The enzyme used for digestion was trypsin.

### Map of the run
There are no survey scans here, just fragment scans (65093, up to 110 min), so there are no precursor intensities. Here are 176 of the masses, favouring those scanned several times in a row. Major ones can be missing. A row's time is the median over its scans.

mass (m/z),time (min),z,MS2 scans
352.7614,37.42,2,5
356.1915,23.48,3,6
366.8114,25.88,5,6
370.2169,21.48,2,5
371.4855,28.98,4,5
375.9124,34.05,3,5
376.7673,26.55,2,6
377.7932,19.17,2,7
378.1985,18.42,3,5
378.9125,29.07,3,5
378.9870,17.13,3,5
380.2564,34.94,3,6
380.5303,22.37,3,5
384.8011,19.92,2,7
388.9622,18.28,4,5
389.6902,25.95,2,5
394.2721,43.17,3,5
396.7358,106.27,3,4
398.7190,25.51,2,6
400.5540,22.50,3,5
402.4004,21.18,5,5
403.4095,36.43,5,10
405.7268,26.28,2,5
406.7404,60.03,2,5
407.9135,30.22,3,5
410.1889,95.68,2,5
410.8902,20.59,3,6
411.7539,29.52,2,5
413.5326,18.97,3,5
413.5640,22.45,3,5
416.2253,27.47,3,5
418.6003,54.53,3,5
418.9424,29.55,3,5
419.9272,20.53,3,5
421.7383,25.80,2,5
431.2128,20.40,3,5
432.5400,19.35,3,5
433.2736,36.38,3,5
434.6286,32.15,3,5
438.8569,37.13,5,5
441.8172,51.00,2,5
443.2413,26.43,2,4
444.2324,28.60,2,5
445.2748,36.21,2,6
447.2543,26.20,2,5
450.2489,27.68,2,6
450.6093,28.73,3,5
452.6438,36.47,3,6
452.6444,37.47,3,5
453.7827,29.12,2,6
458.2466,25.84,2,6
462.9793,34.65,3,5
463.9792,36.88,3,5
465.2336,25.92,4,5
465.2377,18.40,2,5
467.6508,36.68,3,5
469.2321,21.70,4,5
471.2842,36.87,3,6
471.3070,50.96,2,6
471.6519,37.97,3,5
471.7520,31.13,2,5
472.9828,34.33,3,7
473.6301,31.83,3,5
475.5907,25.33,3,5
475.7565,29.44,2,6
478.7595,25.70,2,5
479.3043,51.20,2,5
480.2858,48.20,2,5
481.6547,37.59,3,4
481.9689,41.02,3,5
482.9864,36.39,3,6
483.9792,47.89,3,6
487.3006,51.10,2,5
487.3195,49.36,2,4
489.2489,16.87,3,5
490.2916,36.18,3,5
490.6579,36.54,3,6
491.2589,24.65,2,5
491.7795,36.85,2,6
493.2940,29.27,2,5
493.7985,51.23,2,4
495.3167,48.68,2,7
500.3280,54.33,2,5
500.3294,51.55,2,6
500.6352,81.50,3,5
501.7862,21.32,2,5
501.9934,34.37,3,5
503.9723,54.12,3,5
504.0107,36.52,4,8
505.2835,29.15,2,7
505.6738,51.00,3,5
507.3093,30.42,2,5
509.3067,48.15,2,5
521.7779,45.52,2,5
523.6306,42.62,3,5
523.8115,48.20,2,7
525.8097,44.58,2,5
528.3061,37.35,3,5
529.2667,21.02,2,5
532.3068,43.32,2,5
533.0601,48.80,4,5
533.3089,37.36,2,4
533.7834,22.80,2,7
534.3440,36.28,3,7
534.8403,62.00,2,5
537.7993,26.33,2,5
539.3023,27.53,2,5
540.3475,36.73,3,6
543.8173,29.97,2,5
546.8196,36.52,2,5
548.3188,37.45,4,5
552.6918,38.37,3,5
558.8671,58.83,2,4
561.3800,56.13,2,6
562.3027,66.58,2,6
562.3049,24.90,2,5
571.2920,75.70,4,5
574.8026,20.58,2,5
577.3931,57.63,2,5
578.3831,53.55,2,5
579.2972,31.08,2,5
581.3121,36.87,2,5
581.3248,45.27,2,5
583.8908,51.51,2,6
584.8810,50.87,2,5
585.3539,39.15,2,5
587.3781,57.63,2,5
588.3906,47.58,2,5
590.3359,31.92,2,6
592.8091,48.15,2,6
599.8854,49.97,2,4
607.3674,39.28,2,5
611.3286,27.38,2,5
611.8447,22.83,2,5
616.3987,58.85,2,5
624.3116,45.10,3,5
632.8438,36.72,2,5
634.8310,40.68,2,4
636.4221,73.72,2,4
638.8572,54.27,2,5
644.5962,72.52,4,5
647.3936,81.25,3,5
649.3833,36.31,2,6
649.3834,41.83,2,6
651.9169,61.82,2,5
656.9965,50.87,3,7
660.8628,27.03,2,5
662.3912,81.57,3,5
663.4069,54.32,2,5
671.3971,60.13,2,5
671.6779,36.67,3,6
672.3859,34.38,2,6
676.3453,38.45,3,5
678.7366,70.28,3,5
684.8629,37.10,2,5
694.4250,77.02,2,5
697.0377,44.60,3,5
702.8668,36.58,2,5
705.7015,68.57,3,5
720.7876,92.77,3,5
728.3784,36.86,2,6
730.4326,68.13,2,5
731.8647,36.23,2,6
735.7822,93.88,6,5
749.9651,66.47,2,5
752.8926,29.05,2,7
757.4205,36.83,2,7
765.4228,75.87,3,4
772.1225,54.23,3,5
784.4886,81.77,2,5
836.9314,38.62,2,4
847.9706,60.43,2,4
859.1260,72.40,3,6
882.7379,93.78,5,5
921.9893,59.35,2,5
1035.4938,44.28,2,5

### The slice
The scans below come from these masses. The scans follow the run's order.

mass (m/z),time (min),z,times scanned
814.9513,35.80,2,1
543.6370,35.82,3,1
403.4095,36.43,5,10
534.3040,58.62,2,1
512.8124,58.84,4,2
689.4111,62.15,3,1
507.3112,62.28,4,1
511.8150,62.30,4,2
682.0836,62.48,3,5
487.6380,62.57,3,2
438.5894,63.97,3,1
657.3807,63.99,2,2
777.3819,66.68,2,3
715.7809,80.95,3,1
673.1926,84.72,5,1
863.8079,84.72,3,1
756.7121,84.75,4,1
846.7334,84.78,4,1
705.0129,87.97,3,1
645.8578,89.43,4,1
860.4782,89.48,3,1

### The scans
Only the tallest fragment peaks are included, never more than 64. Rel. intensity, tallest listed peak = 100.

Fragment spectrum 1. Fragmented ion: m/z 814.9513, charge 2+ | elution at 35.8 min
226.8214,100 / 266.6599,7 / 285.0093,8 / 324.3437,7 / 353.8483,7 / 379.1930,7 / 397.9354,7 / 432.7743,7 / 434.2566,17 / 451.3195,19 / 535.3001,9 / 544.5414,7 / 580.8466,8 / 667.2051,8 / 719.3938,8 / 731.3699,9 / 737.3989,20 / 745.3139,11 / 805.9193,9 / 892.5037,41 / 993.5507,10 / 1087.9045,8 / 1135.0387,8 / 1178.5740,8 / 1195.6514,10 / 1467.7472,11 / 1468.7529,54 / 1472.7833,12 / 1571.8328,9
Top candidate: [TMTpro]-ETTTPSEQK[TMTpro] (high)
What each peak is:
451.3195 y1
892.5037 y5
993.5507 y6
1195.6514 y8
434.2566 b1
535.3001 b2
737.3989 b4
1178.5740 b8
719.3938 b4-H2O

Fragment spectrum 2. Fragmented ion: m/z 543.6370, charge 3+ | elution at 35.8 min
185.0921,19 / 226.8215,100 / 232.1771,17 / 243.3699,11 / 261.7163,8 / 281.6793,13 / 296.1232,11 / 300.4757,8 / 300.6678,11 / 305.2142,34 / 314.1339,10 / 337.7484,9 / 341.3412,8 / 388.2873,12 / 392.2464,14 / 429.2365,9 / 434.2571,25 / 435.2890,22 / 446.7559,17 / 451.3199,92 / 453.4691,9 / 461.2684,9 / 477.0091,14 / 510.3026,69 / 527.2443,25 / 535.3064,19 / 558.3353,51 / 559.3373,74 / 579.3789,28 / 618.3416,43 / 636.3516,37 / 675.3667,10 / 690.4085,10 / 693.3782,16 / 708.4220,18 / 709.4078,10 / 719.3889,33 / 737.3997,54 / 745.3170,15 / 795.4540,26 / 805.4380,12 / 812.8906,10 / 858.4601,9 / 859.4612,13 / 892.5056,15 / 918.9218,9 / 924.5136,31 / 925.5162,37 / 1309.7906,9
Same neutral mass as scan 1, in a different charge state and at about the same time. Recurring here: scan 1's b1, b2, b4, y1 and y5.
Top candidate: [TMTpro]-ETTTPSEQK[TMTpro] (high)
What each peak is:
451.3199 y1
579.3789 y2
708.4220 y3
795.4540 y4
892.5056 y5
446.7559 y5++
434.2571 b1
535.3064 b2
636.3516 b3
737.3997 b4
281.6793 y2-NH3++
690.4085 y3-H2O
618.3416 b3-H2O
719.3889 b4-H2O
709.4078 a4
296.1232 int PSE-H2O
314.1339 int PSE
305.2142 tag ion

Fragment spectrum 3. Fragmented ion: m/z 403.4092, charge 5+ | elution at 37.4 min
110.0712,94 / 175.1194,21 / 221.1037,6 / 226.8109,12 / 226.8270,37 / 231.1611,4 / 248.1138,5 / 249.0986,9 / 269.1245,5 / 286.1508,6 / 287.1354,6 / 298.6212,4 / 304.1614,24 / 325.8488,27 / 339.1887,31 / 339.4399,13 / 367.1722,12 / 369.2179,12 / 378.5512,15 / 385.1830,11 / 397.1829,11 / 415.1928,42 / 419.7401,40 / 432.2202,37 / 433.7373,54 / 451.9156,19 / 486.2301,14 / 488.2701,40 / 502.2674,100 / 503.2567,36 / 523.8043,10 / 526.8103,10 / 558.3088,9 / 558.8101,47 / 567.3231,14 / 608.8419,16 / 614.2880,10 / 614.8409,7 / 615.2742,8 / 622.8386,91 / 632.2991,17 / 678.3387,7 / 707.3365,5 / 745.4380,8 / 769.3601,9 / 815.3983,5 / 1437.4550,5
Top candidate: [TMTpro]-RFEEHLQHEAQER (high)
What each peak is:
175.1194 y1
304.1614 y2
432.2202 y3
503.2567 y4
632.2991 y5
769.3601 y6
385.1830 y6++
231.1611 b1++
369.2179 b3++
433.7373 b4++
502.2674 b5++
558.8101 b6++
622.8386 b7++
286.1508 y2-H2O
287.1354 y2-NH3
415.1928 y3-NH3
486.2301 y4-NH3
614.2880 y5-H2O
615.2742 y5-NH3
110.0712 immonium H

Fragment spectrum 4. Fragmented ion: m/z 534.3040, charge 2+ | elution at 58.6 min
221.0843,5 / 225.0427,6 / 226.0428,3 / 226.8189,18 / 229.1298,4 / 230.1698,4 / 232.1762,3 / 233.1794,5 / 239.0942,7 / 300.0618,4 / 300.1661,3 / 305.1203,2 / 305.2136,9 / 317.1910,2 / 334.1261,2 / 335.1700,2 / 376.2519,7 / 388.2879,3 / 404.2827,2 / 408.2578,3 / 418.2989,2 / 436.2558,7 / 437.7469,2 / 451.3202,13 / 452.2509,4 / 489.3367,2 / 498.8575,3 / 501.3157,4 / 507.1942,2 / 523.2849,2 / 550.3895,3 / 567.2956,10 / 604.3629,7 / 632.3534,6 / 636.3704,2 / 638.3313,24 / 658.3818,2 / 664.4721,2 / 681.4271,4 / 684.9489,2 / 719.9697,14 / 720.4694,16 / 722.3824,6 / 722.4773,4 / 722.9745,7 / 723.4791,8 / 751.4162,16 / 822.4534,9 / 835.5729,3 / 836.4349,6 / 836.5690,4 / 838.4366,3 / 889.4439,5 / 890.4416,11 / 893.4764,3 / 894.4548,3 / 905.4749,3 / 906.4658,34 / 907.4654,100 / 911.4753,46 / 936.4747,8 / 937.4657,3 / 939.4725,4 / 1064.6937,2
Top candidate: [TMTpro]-MMALAAR (high)
What each peak is:
317.1910 y3
501.3157 y5
632.3534 y6
436.2558 b1
567.2956 b2
638.3313 b3
751.4162 b4
822.4534 b5
229.1298 y2-NH3
300.1661 y3-NH3
408.2578 a1
305.2136 tag ion

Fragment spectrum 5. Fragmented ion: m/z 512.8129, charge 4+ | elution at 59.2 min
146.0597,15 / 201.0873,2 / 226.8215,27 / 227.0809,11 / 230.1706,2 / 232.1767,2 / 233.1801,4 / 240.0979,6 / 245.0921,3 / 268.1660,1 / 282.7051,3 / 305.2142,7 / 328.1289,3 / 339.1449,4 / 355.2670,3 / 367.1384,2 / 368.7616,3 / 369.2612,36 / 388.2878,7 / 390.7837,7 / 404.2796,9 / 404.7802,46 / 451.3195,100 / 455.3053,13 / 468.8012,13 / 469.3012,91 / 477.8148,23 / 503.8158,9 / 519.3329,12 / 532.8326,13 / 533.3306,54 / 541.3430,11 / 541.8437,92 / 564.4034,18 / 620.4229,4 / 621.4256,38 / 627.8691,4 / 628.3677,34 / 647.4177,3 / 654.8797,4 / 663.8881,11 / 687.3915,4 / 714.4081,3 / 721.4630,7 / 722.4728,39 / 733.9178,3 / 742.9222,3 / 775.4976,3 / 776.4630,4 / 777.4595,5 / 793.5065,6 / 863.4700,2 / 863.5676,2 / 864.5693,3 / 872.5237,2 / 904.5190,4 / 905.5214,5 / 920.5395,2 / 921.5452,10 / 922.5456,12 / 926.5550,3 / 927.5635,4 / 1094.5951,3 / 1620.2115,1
Top candidate: [TMTpro]-K[TMTpro]AEQW[Trp->Kynurenin]ATGLK[TMTpro] (fairly high)
What each peak is:
451.3195 y1
564.4034 y2
282.7051 y2++
621.4256 y3
722.4728 y4
793.5065 y5
369.2612 b1++
404.7802 b2++
469.3012 b3++
533.3306 b4++
628.3677 b5++
663.8881 b6++
714.4081 b7++
742.9222 b8++
775.4976 y5-H2O
654.8797 b6-H2O++
733.9178 b8-H2O++
201.0873 int AE
305.2142 tag ion

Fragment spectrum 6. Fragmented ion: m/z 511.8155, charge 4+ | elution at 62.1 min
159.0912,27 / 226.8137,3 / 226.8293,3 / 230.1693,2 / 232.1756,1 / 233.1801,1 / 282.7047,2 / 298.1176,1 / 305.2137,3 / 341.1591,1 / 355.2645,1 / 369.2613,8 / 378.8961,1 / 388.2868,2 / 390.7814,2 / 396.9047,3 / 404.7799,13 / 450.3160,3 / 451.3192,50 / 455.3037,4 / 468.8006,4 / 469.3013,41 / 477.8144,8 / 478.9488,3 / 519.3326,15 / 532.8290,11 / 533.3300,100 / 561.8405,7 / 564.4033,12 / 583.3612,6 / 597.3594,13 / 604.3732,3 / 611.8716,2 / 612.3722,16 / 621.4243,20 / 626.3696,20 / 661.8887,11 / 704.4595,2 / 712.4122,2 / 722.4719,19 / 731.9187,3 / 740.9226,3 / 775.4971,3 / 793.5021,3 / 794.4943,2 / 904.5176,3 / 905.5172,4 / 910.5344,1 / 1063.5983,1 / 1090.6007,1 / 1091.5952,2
Relative to scan 5, the neutral mass is about 3.99 Da lighter. The peaks in common include that scan's b3++, b4++, y1, y2, y2++, y3, y4 and y5. Shifted by that mass, divided by the ion's charge: scan 5's b5++ to 626.3696, b6++ to 661.8887, b7++ to 712.4122, b8++ to 740.9226.
Top candidate: [TMTpro]-K[TMTpro]AEQWATGLK[TMTpro] (high)
What each peak is:
451.3192 y1
564.4033 y2
282.7047 y2++
621.4243 y3
722.4719 y4
793.5021 y5
369.2613 b1++
404.7799 b2++
469.3013 b3++
533.3300 b4++
626.3696 b5++
661.8887 b6++
712.4122 b7++
740.9226 b8++
704.4595 y4-H2O
775.4971 y5-H2O
731.9187 b8-H2O++
159.0912 immonium W
305.2137 tag ion

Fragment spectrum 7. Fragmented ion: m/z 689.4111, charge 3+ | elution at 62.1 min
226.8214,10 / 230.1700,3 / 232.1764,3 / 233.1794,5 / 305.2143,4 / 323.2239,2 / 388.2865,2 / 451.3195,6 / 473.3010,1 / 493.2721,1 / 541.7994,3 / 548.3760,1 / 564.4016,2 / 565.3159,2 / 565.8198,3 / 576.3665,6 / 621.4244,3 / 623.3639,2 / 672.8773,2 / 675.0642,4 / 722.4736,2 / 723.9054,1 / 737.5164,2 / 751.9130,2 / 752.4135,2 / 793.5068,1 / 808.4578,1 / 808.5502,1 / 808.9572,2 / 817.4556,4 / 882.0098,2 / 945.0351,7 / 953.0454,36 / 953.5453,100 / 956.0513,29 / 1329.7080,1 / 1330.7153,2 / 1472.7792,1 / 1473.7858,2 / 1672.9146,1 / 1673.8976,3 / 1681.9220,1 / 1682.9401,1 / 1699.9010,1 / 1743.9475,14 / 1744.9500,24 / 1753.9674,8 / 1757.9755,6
Top candidate: [TMTpro]-K[TMTpro]AEQWATGLK[TMTpro] plus a sodium ion in place of a proton (+21.982 Da), site not determined (low)
What each peak is:
451.3195 y1
564.4016 y2
621.4244 y3
722.4736 y4
793.5068 y5
1329.7080 y9
737.5164 b1
808.5502 b2
672.8773 b6++
751.9130 b8++
808.4578 b9++
305.2143 tag ion
752.4135 b8++ isotope
808.9572 b9++ isotope
1330.7153 y9 isotope

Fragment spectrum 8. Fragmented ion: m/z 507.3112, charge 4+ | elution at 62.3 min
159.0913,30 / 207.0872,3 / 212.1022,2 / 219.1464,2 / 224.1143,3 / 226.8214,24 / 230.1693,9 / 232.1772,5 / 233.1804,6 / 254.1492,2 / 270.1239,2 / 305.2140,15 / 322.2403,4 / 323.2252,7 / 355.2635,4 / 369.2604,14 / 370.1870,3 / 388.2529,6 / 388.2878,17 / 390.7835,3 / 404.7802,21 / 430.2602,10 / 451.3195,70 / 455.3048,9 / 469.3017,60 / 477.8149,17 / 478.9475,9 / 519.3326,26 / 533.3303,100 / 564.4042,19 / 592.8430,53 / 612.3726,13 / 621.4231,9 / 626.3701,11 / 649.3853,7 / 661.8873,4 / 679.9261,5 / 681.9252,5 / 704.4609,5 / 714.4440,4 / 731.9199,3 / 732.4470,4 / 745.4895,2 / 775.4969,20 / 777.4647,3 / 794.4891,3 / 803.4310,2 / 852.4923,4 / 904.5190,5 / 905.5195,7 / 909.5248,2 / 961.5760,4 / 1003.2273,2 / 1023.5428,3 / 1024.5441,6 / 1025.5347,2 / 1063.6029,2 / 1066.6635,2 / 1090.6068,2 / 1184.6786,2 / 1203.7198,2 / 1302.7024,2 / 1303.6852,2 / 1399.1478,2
Relative to scan 6, this peptide measures about 18.02 Da lighter. The peaks in common include that scan's b2++, b3++, b4++, b5++, b6++, y1, y2 and y3. Moved by the same mass, divided by the ion's charge: that scan's b8++ to 731.9199, y4 to 704.4609, y5 to 775.4969.
Top candidate: [TMTpro]-K[TMTpro]AEQWAT[Dehydrated]GLK[TMTpro] (fairly high)
What each peak is:
451.3195 y1
564.4042 y2
621.4231 y3
704.4609 y4
775.4969 y5
388.2529 y5++
961.5760 y6
369.2604 b1++
404.7802 b2++
469.3017 b3++
533.3303 b4++
626.3701 b5++
661.8873 b6++
731.9199 b8++
212.1022 int AT[Dehydrated]G
254.1492 int T[Dehydrated]GL
159.0913 immonium W
305.2140 tag ion

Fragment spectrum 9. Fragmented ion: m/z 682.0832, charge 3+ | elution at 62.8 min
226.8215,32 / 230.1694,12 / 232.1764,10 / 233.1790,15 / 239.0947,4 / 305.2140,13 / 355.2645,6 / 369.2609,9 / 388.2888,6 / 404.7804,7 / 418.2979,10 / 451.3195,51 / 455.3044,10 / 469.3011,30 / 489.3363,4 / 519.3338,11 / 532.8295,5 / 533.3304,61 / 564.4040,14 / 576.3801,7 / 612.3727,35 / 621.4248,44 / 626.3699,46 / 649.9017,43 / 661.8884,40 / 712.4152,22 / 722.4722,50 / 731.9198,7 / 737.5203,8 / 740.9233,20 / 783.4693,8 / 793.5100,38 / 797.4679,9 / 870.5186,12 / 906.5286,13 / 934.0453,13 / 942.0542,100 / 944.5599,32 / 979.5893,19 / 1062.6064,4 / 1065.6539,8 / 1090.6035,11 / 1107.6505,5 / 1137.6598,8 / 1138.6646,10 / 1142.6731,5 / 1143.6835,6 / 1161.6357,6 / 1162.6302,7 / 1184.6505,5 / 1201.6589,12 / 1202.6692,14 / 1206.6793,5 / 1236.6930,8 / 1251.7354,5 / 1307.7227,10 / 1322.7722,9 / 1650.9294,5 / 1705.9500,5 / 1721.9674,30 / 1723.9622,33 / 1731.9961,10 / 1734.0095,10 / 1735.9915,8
The same neutral mass as scan 6, in a different charge state. Shared peaks include scan 6's b6++, b7++, b8++, y1, y2, y3, y4 and y5.
Top candidate: [TMTpro]-K[TMTpro]AEQWATGLK[TMTpro] (high)
What each peak is:
451.3195 y1
564.4040 y2
621.4248 y3
722.4722 y4
793.5100 y5
979.5893 y6
1107.6505 y7
1236.6930 y8
1307.7227 y9
737.5203 b1
369.2609 b1++
404.7804 b2++
469.3011 b3++
1065.6539 b4
533.3304 b4++
1251.7354 b5
626.3699 b5++
1322.7722 b6
661.8884 b6++
712.4152 b7++
740.9233 b8++
797.4679 b9++
731.9198 b8-H2O++
305.2140 tag ion

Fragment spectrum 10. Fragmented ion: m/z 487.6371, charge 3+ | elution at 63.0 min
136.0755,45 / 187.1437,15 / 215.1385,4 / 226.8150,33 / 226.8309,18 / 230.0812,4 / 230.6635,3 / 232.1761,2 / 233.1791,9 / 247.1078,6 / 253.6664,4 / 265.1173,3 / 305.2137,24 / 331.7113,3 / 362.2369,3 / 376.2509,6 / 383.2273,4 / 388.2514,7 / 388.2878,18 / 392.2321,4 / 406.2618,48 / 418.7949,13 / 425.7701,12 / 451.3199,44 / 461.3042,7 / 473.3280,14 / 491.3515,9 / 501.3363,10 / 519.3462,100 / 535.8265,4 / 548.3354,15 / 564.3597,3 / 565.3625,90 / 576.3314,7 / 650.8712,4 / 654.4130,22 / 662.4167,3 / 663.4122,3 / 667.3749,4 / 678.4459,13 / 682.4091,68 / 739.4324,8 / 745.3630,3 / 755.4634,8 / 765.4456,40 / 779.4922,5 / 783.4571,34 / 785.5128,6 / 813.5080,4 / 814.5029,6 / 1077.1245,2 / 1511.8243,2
Top candidate: [TMTpro]-TLYTLNK[TMTpro] (high)
What each peak is:
451.3199 y1
565.3625 y2
678.4459 y3
779.4922 y4
406.2618 b1
519.3462 b2
682.4091 b3
783.4571 b4
548.3354 y2-NH3
501.3363 b2-H2O
765.4456 b4-H2O
491.3515 a2
654.4130 a3
755.4634 a4
187.1437 int TL-CO
215.1385 int TL
247.1078 int YT-H2O
265.1173 int YT
136.0755 immonium Y
305.2137 tag ion

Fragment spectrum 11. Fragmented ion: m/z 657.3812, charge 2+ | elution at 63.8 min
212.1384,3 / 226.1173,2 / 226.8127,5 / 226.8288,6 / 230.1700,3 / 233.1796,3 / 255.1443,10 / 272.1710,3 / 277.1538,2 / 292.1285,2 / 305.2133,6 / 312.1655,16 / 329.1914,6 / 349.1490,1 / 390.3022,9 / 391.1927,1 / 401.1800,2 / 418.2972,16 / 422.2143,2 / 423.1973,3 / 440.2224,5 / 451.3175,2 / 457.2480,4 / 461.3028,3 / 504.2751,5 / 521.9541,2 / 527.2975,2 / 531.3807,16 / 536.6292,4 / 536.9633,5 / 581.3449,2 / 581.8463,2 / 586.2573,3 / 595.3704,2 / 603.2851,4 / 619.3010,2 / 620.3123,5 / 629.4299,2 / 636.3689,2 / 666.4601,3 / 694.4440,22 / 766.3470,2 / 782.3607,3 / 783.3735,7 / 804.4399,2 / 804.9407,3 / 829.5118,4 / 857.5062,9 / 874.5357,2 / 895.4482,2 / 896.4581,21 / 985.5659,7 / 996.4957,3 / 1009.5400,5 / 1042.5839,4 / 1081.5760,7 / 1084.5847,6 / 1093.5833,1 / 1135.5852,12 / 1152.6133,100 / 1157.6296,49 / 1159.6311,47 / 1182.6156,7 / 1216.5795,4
Top candidate: [TMTpro]-ILYYQGPR (high)
What each peak is:
272.1710 y2
329.1914 y3
457.2480 y4
620.3123 y5
783.3735 y6
896.4581 y7
418.2972 b1
531.3807 b2
694.4440 b3
857.5062 b4
985.5659 b5
1042.5839 b6
255.1443 y2-NH3
312.1655 y3-NH3
440.2224 y4-NH3
603.2851 y5-NH3
766.3470 y6-NH3
390.3022 a1
829.5118 a4
349.1490 int YQG
305.2133 tag ion

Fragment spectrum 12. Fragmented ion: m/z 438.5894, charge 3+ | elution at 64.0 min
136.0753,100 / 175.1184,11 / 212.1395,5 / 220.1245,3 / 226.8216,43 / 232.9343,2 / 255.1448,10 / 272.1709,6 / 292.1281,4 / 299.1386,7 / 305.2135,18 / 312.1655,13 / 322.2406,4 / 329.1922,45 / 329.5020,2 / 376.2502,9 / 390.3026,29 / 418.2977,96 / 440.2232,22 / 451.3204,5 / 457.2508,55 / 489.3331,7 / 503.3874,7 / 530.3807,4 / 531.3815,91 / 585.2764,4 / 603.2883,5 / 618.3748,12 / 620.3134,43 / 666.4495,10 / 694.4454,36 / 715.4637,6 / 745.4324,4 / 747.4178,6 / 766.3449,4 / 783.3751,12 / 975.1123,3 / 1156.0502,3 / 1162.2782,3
Same neutral mass as scan 11, at another charge and at about the same time. The peaks in common include that scan's b1, b2, b3, y2, y3, y4, y5 and y6.
Top candidate: [TMTpro]-ILYYQGPR (high)
What each peak is:
175.1184 y1
272.1709 y2
329.1922 y3
457.2508 y4
620.3134 y5
783.3751 y6
418.2977 b1
531.3815 b2
694.4454 b3
255.1448 y2-NH3
312.1655 y3-NH3
440.2232 y4-NH3
603.2883 y5-NH3
766.3449 y6-NH3
390.3026 a1
503.3874 a2
666.4495 a3
292.1281 int YQ
136.0753 immonium Y
305.2135 tag ion

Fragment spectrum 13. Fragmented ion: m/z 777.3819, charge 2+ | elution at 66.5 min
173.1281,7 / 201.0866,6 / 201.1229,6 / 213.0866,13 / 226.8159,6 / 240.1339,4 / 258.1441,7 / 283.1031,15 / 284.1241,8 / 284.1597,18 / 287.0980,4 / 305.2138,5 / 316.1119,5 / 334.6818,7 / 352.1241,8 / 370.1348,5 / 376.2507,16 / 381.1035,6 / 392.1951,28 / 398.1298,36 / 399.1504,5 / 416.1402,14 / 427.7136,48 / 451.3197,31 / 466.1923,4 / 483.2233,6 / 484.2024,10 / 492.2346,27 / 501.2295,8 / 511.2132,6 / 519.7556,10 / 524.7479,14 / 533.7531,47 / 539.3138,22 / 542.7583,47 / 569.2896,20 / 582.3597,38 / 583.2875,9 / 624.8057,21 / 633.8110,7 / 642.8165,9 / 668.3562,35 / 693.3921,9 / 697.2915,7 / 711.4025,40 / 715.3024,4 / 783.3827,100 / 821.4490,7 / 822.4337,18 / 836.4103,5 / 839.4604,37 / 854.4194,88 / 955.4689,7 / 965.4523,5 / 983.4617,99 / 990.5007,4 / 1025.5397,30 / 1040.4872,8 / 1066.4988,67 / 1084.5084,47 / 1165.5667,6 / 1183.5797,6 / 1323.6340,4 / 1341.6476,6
Top candidate: EGNDLWQEMK[TMTpro] (high)
What each peak is:
451.3197 y1
582.3597 y2
711.4025 y3
839.4604 y4
1025.5397 y5
416.1402 b4
715.3024 b6
693.3921 y3-H2O
821.4490 y4-H2O
822.4337 y4-NH3
283.1031 b3-H2O
398.1298 b4-H2O
511.2132 b5-H2O
697.2915 b6-H2O
287.0980 int GND
305.2138 tag ion

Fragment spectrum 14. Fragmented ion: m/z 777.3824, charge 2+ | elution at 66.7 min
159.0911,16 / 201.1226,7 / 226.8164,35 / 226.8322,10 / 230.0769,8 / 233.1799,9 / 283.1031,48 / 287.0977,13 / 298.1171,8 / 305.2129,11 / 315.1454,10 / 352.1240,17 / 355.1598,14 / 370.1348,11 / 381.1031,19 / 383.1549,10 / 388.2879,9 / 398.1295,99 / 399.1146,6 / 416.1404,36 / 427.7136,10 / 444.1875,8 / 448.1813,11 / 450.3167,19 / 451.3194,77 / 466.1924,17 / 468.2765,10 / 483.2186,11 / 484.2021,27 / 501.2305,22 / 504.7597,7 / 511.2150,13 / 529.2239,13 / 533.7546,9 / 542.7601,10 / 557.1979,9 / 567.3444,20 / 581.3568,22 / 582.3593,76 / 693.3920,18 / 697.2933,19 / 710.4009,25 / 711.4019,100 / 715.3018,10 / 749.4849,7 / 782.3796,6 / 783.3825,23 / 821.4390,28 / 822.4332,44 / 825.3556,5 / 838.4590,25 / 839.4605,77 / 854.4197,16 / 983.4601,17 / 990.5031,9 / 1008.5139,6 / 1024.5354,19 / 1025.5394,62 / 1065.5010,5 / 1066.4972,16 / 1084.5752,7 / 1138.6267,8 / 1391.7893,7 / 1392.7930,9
The same precursor as scan 13 and at about the same time. Shared peaks include scan 13's b4, b6, y1, y2, y3, y4 and y5.
Top candidate: EGNDLWQEMK[TMTpro] (high)
What each peak is:
451.3194 y1
582.3593 y2
711.4019 y3
839.4605 y4
1025.5394 y5
1138.6267 y6
416.1404 b4
529.2239 b5
715.3018 b6
693.3920 y3-H2O
822.4332 y4-NH3
1008.5139 y5-NH3
504.7597 y5-NH3++
283.1031 b3-H2O
398.1295 b4-H2O
399.1146 b4-NH3
511.2150 b5-H2O
697.2933 b6-H2O
825.3556 b7-H2O
501.2305 a5
230.0769 int ND
287.0977 int GND
315.1454 int WQ
444.1875 int WQE
159.0911 immonium W
305.2129 tag ion

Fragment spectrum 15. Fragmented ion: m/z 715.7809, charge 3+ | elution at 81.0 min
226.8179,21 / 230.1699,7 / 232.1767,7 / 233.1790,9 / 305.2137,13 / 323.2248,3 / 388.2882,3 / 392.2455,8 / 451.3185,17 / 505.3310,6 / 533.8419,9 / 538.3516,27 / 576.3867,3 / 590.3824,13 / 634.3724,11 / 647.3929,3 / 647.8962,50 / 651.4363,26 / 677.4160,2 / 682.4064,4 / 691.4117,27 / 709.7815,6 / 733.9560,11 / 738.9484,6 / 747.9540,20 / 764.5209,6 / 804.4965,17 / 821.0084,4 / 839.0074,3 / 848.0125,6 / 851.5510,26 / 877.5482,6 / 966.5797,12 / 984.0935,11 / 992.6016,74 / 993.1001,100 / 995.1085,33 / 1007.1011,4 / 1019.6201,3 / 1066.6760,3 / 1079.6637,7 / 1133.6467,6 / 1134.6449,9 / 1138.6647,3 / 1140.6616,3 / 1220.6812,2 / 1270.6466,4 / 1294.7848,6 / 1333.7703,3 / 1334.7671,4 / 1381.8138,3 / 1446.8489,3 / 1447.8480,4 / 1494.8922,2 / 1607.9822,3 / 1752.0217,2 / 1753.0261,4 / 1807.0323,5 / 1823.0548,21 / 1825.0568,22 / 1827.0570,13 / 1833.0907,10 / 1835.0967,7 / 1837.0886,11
Top candidate: [TMTpro]-SIEK[TMTpro]LDSILSK[TMTpro] (high)
What each peak is:
451.3185 y1
538.3516 y2
651.4363 y3
764.5209 y4
851.5510 y5
966.5797 y6
1079.6637 y7
821.0084 y9++
877.5482 y10++
392.2455 b1
505.3310 b2
634.3724 b3
1066.6760 b4
533.8419 b4++
590.3824 b5++
1294.7848 b6
647.8962 b6++
1381.8138 b7
691.4117 b7++
1494.8922 b8
747.9540 b8++
1607.9822 b9
804.4965 b9++
848.0125 b10++
682.4064 b7-H2O++
738.9484 b8-H2O++
839.0074 b10-H2O++
709.7815 parent-H2O+++
305.2137 tag ion

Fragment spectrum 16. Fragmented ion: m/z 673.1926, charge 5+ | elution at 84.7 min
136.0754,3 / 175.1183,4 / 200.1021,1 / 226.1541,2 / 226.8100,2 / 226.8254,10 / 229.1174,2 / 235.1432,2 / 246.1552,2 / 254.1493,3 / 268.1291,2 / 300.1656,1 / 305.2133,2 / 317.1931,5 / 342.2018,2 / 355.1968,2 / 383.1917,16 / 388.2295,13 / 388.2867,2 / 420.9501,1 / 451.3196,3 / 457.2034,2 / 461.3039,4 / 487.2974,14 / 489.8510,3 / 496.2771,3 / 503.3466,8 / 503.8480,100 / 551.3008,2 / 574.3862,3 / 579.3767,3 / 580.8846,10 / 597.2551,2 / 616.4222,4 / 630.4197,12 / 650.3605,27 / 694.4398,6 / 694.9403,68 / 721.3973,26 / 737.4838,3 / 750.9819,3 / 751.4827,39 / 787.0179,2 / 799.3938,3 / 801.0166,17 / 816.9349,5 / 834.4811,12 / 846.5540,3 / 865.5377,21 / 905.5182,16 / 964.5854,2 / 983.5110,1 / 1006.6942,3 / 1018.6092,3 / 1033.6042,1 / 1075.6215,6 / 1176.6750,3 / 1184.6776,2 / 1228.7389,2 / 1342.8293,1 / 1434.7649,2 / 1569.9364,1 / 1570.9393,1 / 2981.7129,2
Top candidate: [TMTpro]-GVLK[TMTpro]PGVELVEPTSGNTGIALAYVAAAR (high)
What each peak is:
175.1183 y1
246.1552 y2
317.1931 y3
388.2295 y4
487.2974 y5
650.3605 y6
721.3973 y7
834.4811 y8
905.5182 y9
1018.6092 y10
1075.6215 y11
1176.6750 y12
1434.7649 y15
816.9349 y17++
461.3039 b2
574.3862 b3
1006.6942 b4
503.8480 b4++
580.8846 b6++
630.4197 b7++
694.9403 b8++
751.4827 b9++
801.0166 b10++
865.5377 b11++
964.5854 b13++
300.1656 y3-NH3
229.1174 int VE
254.1493 int PGV
342.2018 int VEL
383.1917 int PGVE
457.2034 int PTSGN
496.2771 int PGVEL
136.0754 immonium Y
305.2133 tag ion

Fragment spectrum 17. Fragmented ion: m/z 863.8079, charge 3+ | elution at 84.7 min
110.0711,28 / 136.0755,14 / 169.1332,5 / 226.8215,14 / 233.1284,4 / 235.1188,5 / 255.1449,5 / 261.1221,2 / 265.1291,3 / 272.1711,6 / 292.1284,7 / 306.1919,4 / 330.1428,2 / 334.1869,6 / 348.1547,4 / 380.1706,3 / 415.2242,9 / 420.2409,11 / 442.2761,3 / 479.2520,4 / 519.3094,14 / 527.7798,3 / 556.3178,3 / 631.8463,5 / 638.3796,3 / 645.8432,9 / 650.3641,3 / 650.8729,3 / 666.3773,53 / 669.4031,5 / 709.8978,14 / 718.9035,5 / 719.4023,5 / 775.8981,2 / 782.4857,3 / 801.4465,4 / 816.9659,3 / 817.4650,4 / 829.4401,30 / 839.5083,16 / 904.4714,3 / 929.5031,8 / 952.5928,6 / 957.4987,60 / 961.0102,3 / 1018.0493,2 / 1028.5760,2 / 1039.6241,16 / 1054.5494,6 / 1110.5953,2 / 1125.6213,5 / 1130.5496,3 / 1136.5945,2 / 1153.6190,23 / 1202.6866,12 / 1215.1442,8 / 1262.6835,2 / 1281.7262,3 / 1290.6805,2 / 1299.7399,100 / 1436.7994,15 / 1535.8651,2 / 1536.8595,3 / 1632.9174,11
Top candidate: [TMTpro]-DVFYQPVHPYSIGLLNAVPR (high)
What each peak is:
272.1711 y2
442.2761 y4
556.3178 y5
669.4031 y6
782.4857 y7
839.5083 y8
952.5928 y9
1039.6241 y10
1202.6866 y11
1299.7399 y12
1436.7994 y13
718.9035 y13++
1535.8651 y14
1632.9174 y15
816.9659 y15++
420.2409 b1
519.3094 b2
666.3773 b3
829.4401 b4
957.4987 b5
1054.5494 b6
1153.6190 b7
1290.6805 b8
645.8432 b8++
775.8981 b10++
904.4714 b13++
961.0102 b14++
255.1449 y2-NH3
1281.7262 y12-H2O
709.8978 y13-H2O++
1136.5945 b7-NH3
638.3796 a3
801.4465 a4
929.5031 a5
1125.6213 a7
1262.6835 a8
233.1284 int PY-CO
235.1188 int HP
261.1221 int PY
292.1284 int YQ
330.1428 int PYS-H2O
334.1869 int PVH
348.1547 int PYS
110.0711 immonium H
136.0755 immonium Y
719.4023 y13++ isotope
817.4650 y15++ isotope
1536.8595 y14 isotope

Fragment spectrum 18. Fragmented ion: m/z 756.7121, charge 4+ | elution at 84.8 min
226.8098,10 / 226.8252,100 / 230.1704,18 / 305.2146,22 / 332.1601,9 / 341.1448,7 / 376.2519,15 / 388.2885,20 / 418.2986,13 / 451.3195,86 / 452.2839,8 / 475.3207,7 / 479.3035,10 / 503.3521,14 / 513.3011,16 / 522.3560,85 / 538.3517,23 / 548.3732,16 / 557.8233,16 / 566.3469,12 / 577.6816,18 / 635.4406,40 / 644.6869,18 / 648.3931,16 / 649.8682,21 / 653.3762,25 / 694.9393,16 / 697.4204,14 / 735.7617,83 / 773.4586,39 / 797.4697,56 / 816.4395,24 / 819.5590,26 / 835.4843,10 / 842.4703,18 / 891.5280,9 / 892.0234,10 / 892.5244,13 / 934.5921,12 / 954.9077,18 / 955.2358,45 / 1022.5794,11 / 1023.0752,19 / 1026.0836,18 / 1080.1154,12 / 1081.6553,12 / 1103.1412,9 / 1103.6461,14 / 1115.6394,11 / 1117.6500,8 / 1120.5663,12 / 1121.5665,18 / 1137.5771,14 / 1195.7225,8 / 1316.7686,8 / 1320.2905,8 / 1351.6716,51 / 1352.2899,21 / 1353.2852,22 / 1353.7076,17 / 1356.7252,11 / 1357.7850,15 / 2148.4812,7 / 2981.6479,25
Top candidate: [TMTpro]-GK[TMTpro]YPEDK[TMTpro]VLFDLALAK[TMTpro] (high)
What each peak is:
451.3195 y1
522.3560 y2
635.4406 y3
819.5590 y5
934.5921 y6
1081.6553 y7
1115.6394 y14++
479.3035 b3++
649.8682 b6++
577.6816 b7+++
648.3931 b9+++
697.4204 b10+++
1103.1412 b11++
735.7617 b11+++
773.4586 b12+++
305.2146 tag ion
1103.6461 b11++ isotope

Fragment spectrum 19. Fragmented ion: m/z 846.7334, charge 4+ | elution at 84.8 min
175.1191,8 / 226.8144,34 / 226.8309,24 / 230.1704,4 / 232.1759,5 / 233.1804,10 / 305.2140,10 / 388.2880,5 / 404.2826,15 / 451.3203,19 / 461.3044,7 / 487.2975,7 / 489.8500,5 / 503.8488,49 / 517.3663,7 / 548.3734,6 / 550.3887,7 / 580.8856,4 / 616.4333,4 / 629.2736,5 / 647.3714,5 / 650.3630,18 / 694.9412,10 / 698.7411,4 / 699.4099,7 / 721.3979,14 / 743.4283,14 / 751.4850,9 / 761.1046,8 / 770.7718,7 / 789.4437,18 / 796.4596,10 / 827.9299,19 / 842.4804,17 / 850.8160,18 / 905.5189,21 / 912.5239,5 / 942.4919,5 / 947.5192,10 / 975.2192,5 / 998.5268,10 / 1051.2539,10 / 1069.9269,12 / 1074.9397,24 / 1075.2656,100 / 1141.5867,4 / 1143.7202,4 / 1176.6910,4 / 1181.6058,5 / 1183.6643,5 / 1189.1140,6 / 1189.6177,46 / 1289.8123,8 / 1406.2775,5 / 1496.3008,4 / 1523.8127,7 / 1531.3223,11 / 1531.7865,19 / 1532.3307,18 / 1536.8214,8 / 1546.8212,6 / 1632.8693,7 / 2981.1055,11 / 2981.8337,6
Top candidate: [TMTpro]-GVLK[TMTpro]PGVELVEPTSGNTGIALAYVAAAR and a sodium ion in place of a proton (+21.982 Da), position not fixed by the fragments (low)
What each peak is:
175.1191 y1
487.2975 y5
650.3630 y6
721.3979 y7
905.5189 y9
1632.8693 y17
998.5268 y20++
1189.6177 y24++
975.2192 y26+++
461.3044 b2
503.8488 b4++
580.8856 b6++
694.9412 b8++
751.4850 b9++
1183.6643 b18++
842.4804 parent-NH3++++
305.2140 tag ion

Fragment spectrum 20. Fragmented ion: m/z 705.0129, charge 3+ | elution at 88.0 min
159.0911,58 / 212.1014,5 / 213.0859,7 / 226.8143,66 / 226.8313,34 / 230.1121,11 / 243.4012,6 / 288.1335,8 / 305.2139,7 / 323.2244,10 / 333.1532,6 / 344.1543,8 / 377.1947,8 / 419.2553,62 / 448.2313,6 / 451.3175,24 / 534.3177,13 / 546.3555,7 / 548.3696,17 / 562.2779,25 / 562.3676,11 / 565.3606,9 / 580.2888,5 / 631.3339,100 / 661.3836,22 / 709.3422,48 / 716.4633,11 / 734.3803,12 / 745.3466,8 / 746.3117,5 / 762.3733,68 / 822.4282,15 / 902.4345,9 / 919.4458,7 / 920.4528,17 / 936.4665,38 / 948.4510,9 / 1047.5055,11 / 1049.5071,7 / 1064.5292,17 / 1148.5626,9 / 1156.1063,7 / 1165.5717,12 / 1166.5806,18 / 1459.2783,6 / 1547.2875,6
Top candidate: [TMTpro]-NPDMWTQNLFNAMAR (high)
What each peak is:
377.1947 y3
448.2313 y4
562.2779 y5
709.3422 y6
822.4282 y7
936.4665 y8
1064.5292 y9
1165.5717 y10
419.2553 b1
631.3339 b3
762.3733 b4
948.4510 b5
1049.5071 b6
919.4458 y8-NH3
1047.5055 y9-NH3
745.3466 b4-NH3
734.3803 a4
920.4528 a5
212.1014 int TQ-H2O
213.0859 int PD
230.1121 int TQ
288.1335 int WT
333.1532 int FNA
344.1543 int TQN
159.0911 immonium W
305.2139 tag ion

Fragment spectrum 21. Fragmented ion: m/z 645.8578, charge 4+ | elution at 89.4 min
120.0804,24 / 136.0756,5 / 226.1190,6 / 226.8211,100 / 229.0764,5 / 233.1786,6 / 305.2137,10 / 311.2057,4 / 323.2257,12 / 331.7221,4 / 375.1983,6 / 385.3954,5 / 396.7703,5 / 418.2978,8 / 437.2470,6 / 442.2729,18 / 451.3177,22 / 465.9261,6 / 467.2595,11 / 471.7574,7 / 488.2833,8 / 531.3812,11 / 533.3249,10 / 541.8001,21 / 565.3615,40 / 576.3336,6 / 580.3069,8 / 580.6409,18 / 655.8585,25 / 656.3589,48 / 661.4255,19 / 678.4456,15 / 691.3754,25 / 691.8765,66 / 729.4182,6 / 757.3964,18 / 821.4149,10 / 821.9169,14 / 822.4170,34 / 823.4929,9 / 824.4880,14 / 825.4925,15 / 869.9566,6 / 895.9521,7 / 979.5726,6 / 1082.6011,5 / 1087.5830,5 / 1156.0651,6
Top candidate: [TMTpro]-IIHPMGEIDAMEFLINK[TMTpro] isolated at M+1 (fairly high)
What each peak is:
451.3177 y1
565.3615 y2
678.4456 y3
418.2978 b1
531.3812 b2
1082.6011 b7
541.8001 b7++
655.8585 b9++
691.3754 b10++
821.4149 b12++
661.4255 y3-NH3
488.2833 int FLIN
120.0804 immonium F
305.2137 tag ion
656.3589 b9++ isotope
691.8765 b10++ isotope
821.9169 b12++ isotope

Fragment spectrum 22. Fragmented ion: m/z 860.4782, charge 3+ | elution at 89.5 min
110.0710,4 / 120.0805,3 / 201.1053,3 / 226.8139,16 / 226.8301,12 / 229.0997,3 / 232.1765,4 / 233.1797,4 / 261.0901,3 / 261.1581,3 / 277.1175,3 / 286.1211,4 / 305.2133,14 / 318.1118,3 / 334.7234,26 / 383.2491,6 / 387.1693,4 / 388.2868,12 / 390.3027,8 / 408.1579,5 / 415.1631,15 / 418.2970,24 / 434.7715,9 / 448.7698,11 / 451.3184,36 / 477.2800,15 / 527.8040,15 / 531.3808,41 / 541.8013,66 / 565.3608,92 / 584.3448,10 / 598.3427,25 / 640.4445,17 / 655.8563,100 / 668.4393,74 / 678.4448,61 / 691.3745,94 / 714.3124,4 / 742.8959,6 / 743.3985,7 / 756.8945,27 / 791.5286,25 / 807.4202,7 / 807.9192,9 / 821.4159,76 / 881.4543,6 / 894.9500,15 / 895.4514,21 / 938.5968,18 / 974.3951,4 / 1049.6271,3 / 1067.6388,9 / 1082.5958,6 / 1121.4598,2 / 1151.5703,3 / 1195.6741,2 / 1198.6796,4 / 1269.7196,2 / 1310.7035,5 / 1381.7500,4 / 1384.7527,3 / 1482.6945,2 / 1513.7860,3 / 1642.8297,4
Top candidate: [TMTpro]-IIHPMGEIDAMEFLINK[TMTpro] (high)
What each peak is:
451.3184 y1
565.3608 y2
678.4448 y3
791.5286 y4
938.5968 y5
1067.6388 y6
1198.6796 y7
1269.7196 y8
1384.7527 y9
418.2970 b1
531.3808 b2
668.4393 b3
334.7234 b3++
383.2491 b4++
448.7698 b5++
477.2800 b6++
1082.5958 b7
541.8013 b7++
1195.6741 b8
598.3427 b8++
1310.7035 b9
655.8563 b9++
1381.7500 b10
691.3745 b10++
756.8945 b11++
821.4159 b12++
894.9500 b13++
1049.6271 y6-H2O
390.3027 a1
640.4445 a3
201.1053 int PM-CO
229.0997 int PM
261.0901 int ME
261.1581 int FL
277.1175 int EF
286.1211 int PMG
318.1118 int MGE
408.1579 int MEF
415.1631 int PMGE
110.0710 immonium H
120.0805 immonium F
305.2133 tag ion
895.4514 b13++ isotope

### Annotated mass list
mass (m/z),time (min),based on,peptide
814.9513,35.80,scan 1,[TMTpro]-ETTTPSEQK[TMTpro]
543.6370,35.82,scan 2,[TMTpro]-ETTTPSEQK[TMTpro]
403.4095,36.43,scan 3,[TMTpro]-RFEEHLQHEAQER
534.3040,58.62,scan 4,[TMTpro]-MMALAAR
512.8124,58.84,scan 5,[TMTpro]-K[TMTpro]AEQW[Trp->Kynurenin]ATGLK[TMTpro]
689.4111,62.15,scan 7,[TMTpro]-K[TMTpro]AEQWATGLK[TMTpro] + a sodium ion in place of a proton (+21.982 Da) (site open) (only a guess)
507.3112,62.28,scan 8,[TMTpro]-K[TMTpro]AEQWAT[Dehydrated]GLK[TMTpro]
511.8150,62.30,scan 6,[TMTpro]-K[TMTpro]AEQWATGLK[TMTpro]
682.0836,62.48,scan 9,[TMTpro]-K[TMTpro]AEQWATGLK[TMTpro]
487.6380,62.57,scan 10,[TMTpro]-TLYTLNK[TMTpro]
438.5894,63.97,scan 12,[TMTpro]-ILYYQGPR
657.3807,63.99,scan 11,[TMTpro]-ILYYQGPR
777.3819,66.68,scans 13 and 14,EGNDLWQEMK[TMTpro]
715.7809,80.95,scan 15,[TMTpro]-SIEK[TMTpro]LDSILSK[TMTpro]
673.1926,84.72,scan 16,[TMTpro]-GVLK[TMTpro]PGVELVEPTSGNTGIALAYVAAAR
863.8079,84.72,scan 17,[TMTpro]-DVFYQPVHPYSIGLLNAVPR
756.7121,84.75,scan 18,[TMTpro]-GK[TMTpro]YPEDK[TMTpro]VLFDLALAK[TMTpro]
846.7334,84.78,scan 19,"[TMTpro]-GVLK[TMTpro]PGVELVEPTSGNTGIALAYVAAAR, carrying a sodium ion in place of a proton (+21.982 Da) at an undetermined site (only a guess)"
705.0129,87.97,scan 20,[TMTpro]-NPDMWTQNLFNAMAR
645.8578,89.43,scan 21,[TMTpro]-IIHPMGEIDAMEFLINK[TMTpro] isolated at M+1
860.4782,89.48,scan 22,[TMTpro]-IIHPMGEIDAMEFLINK[TMTpro]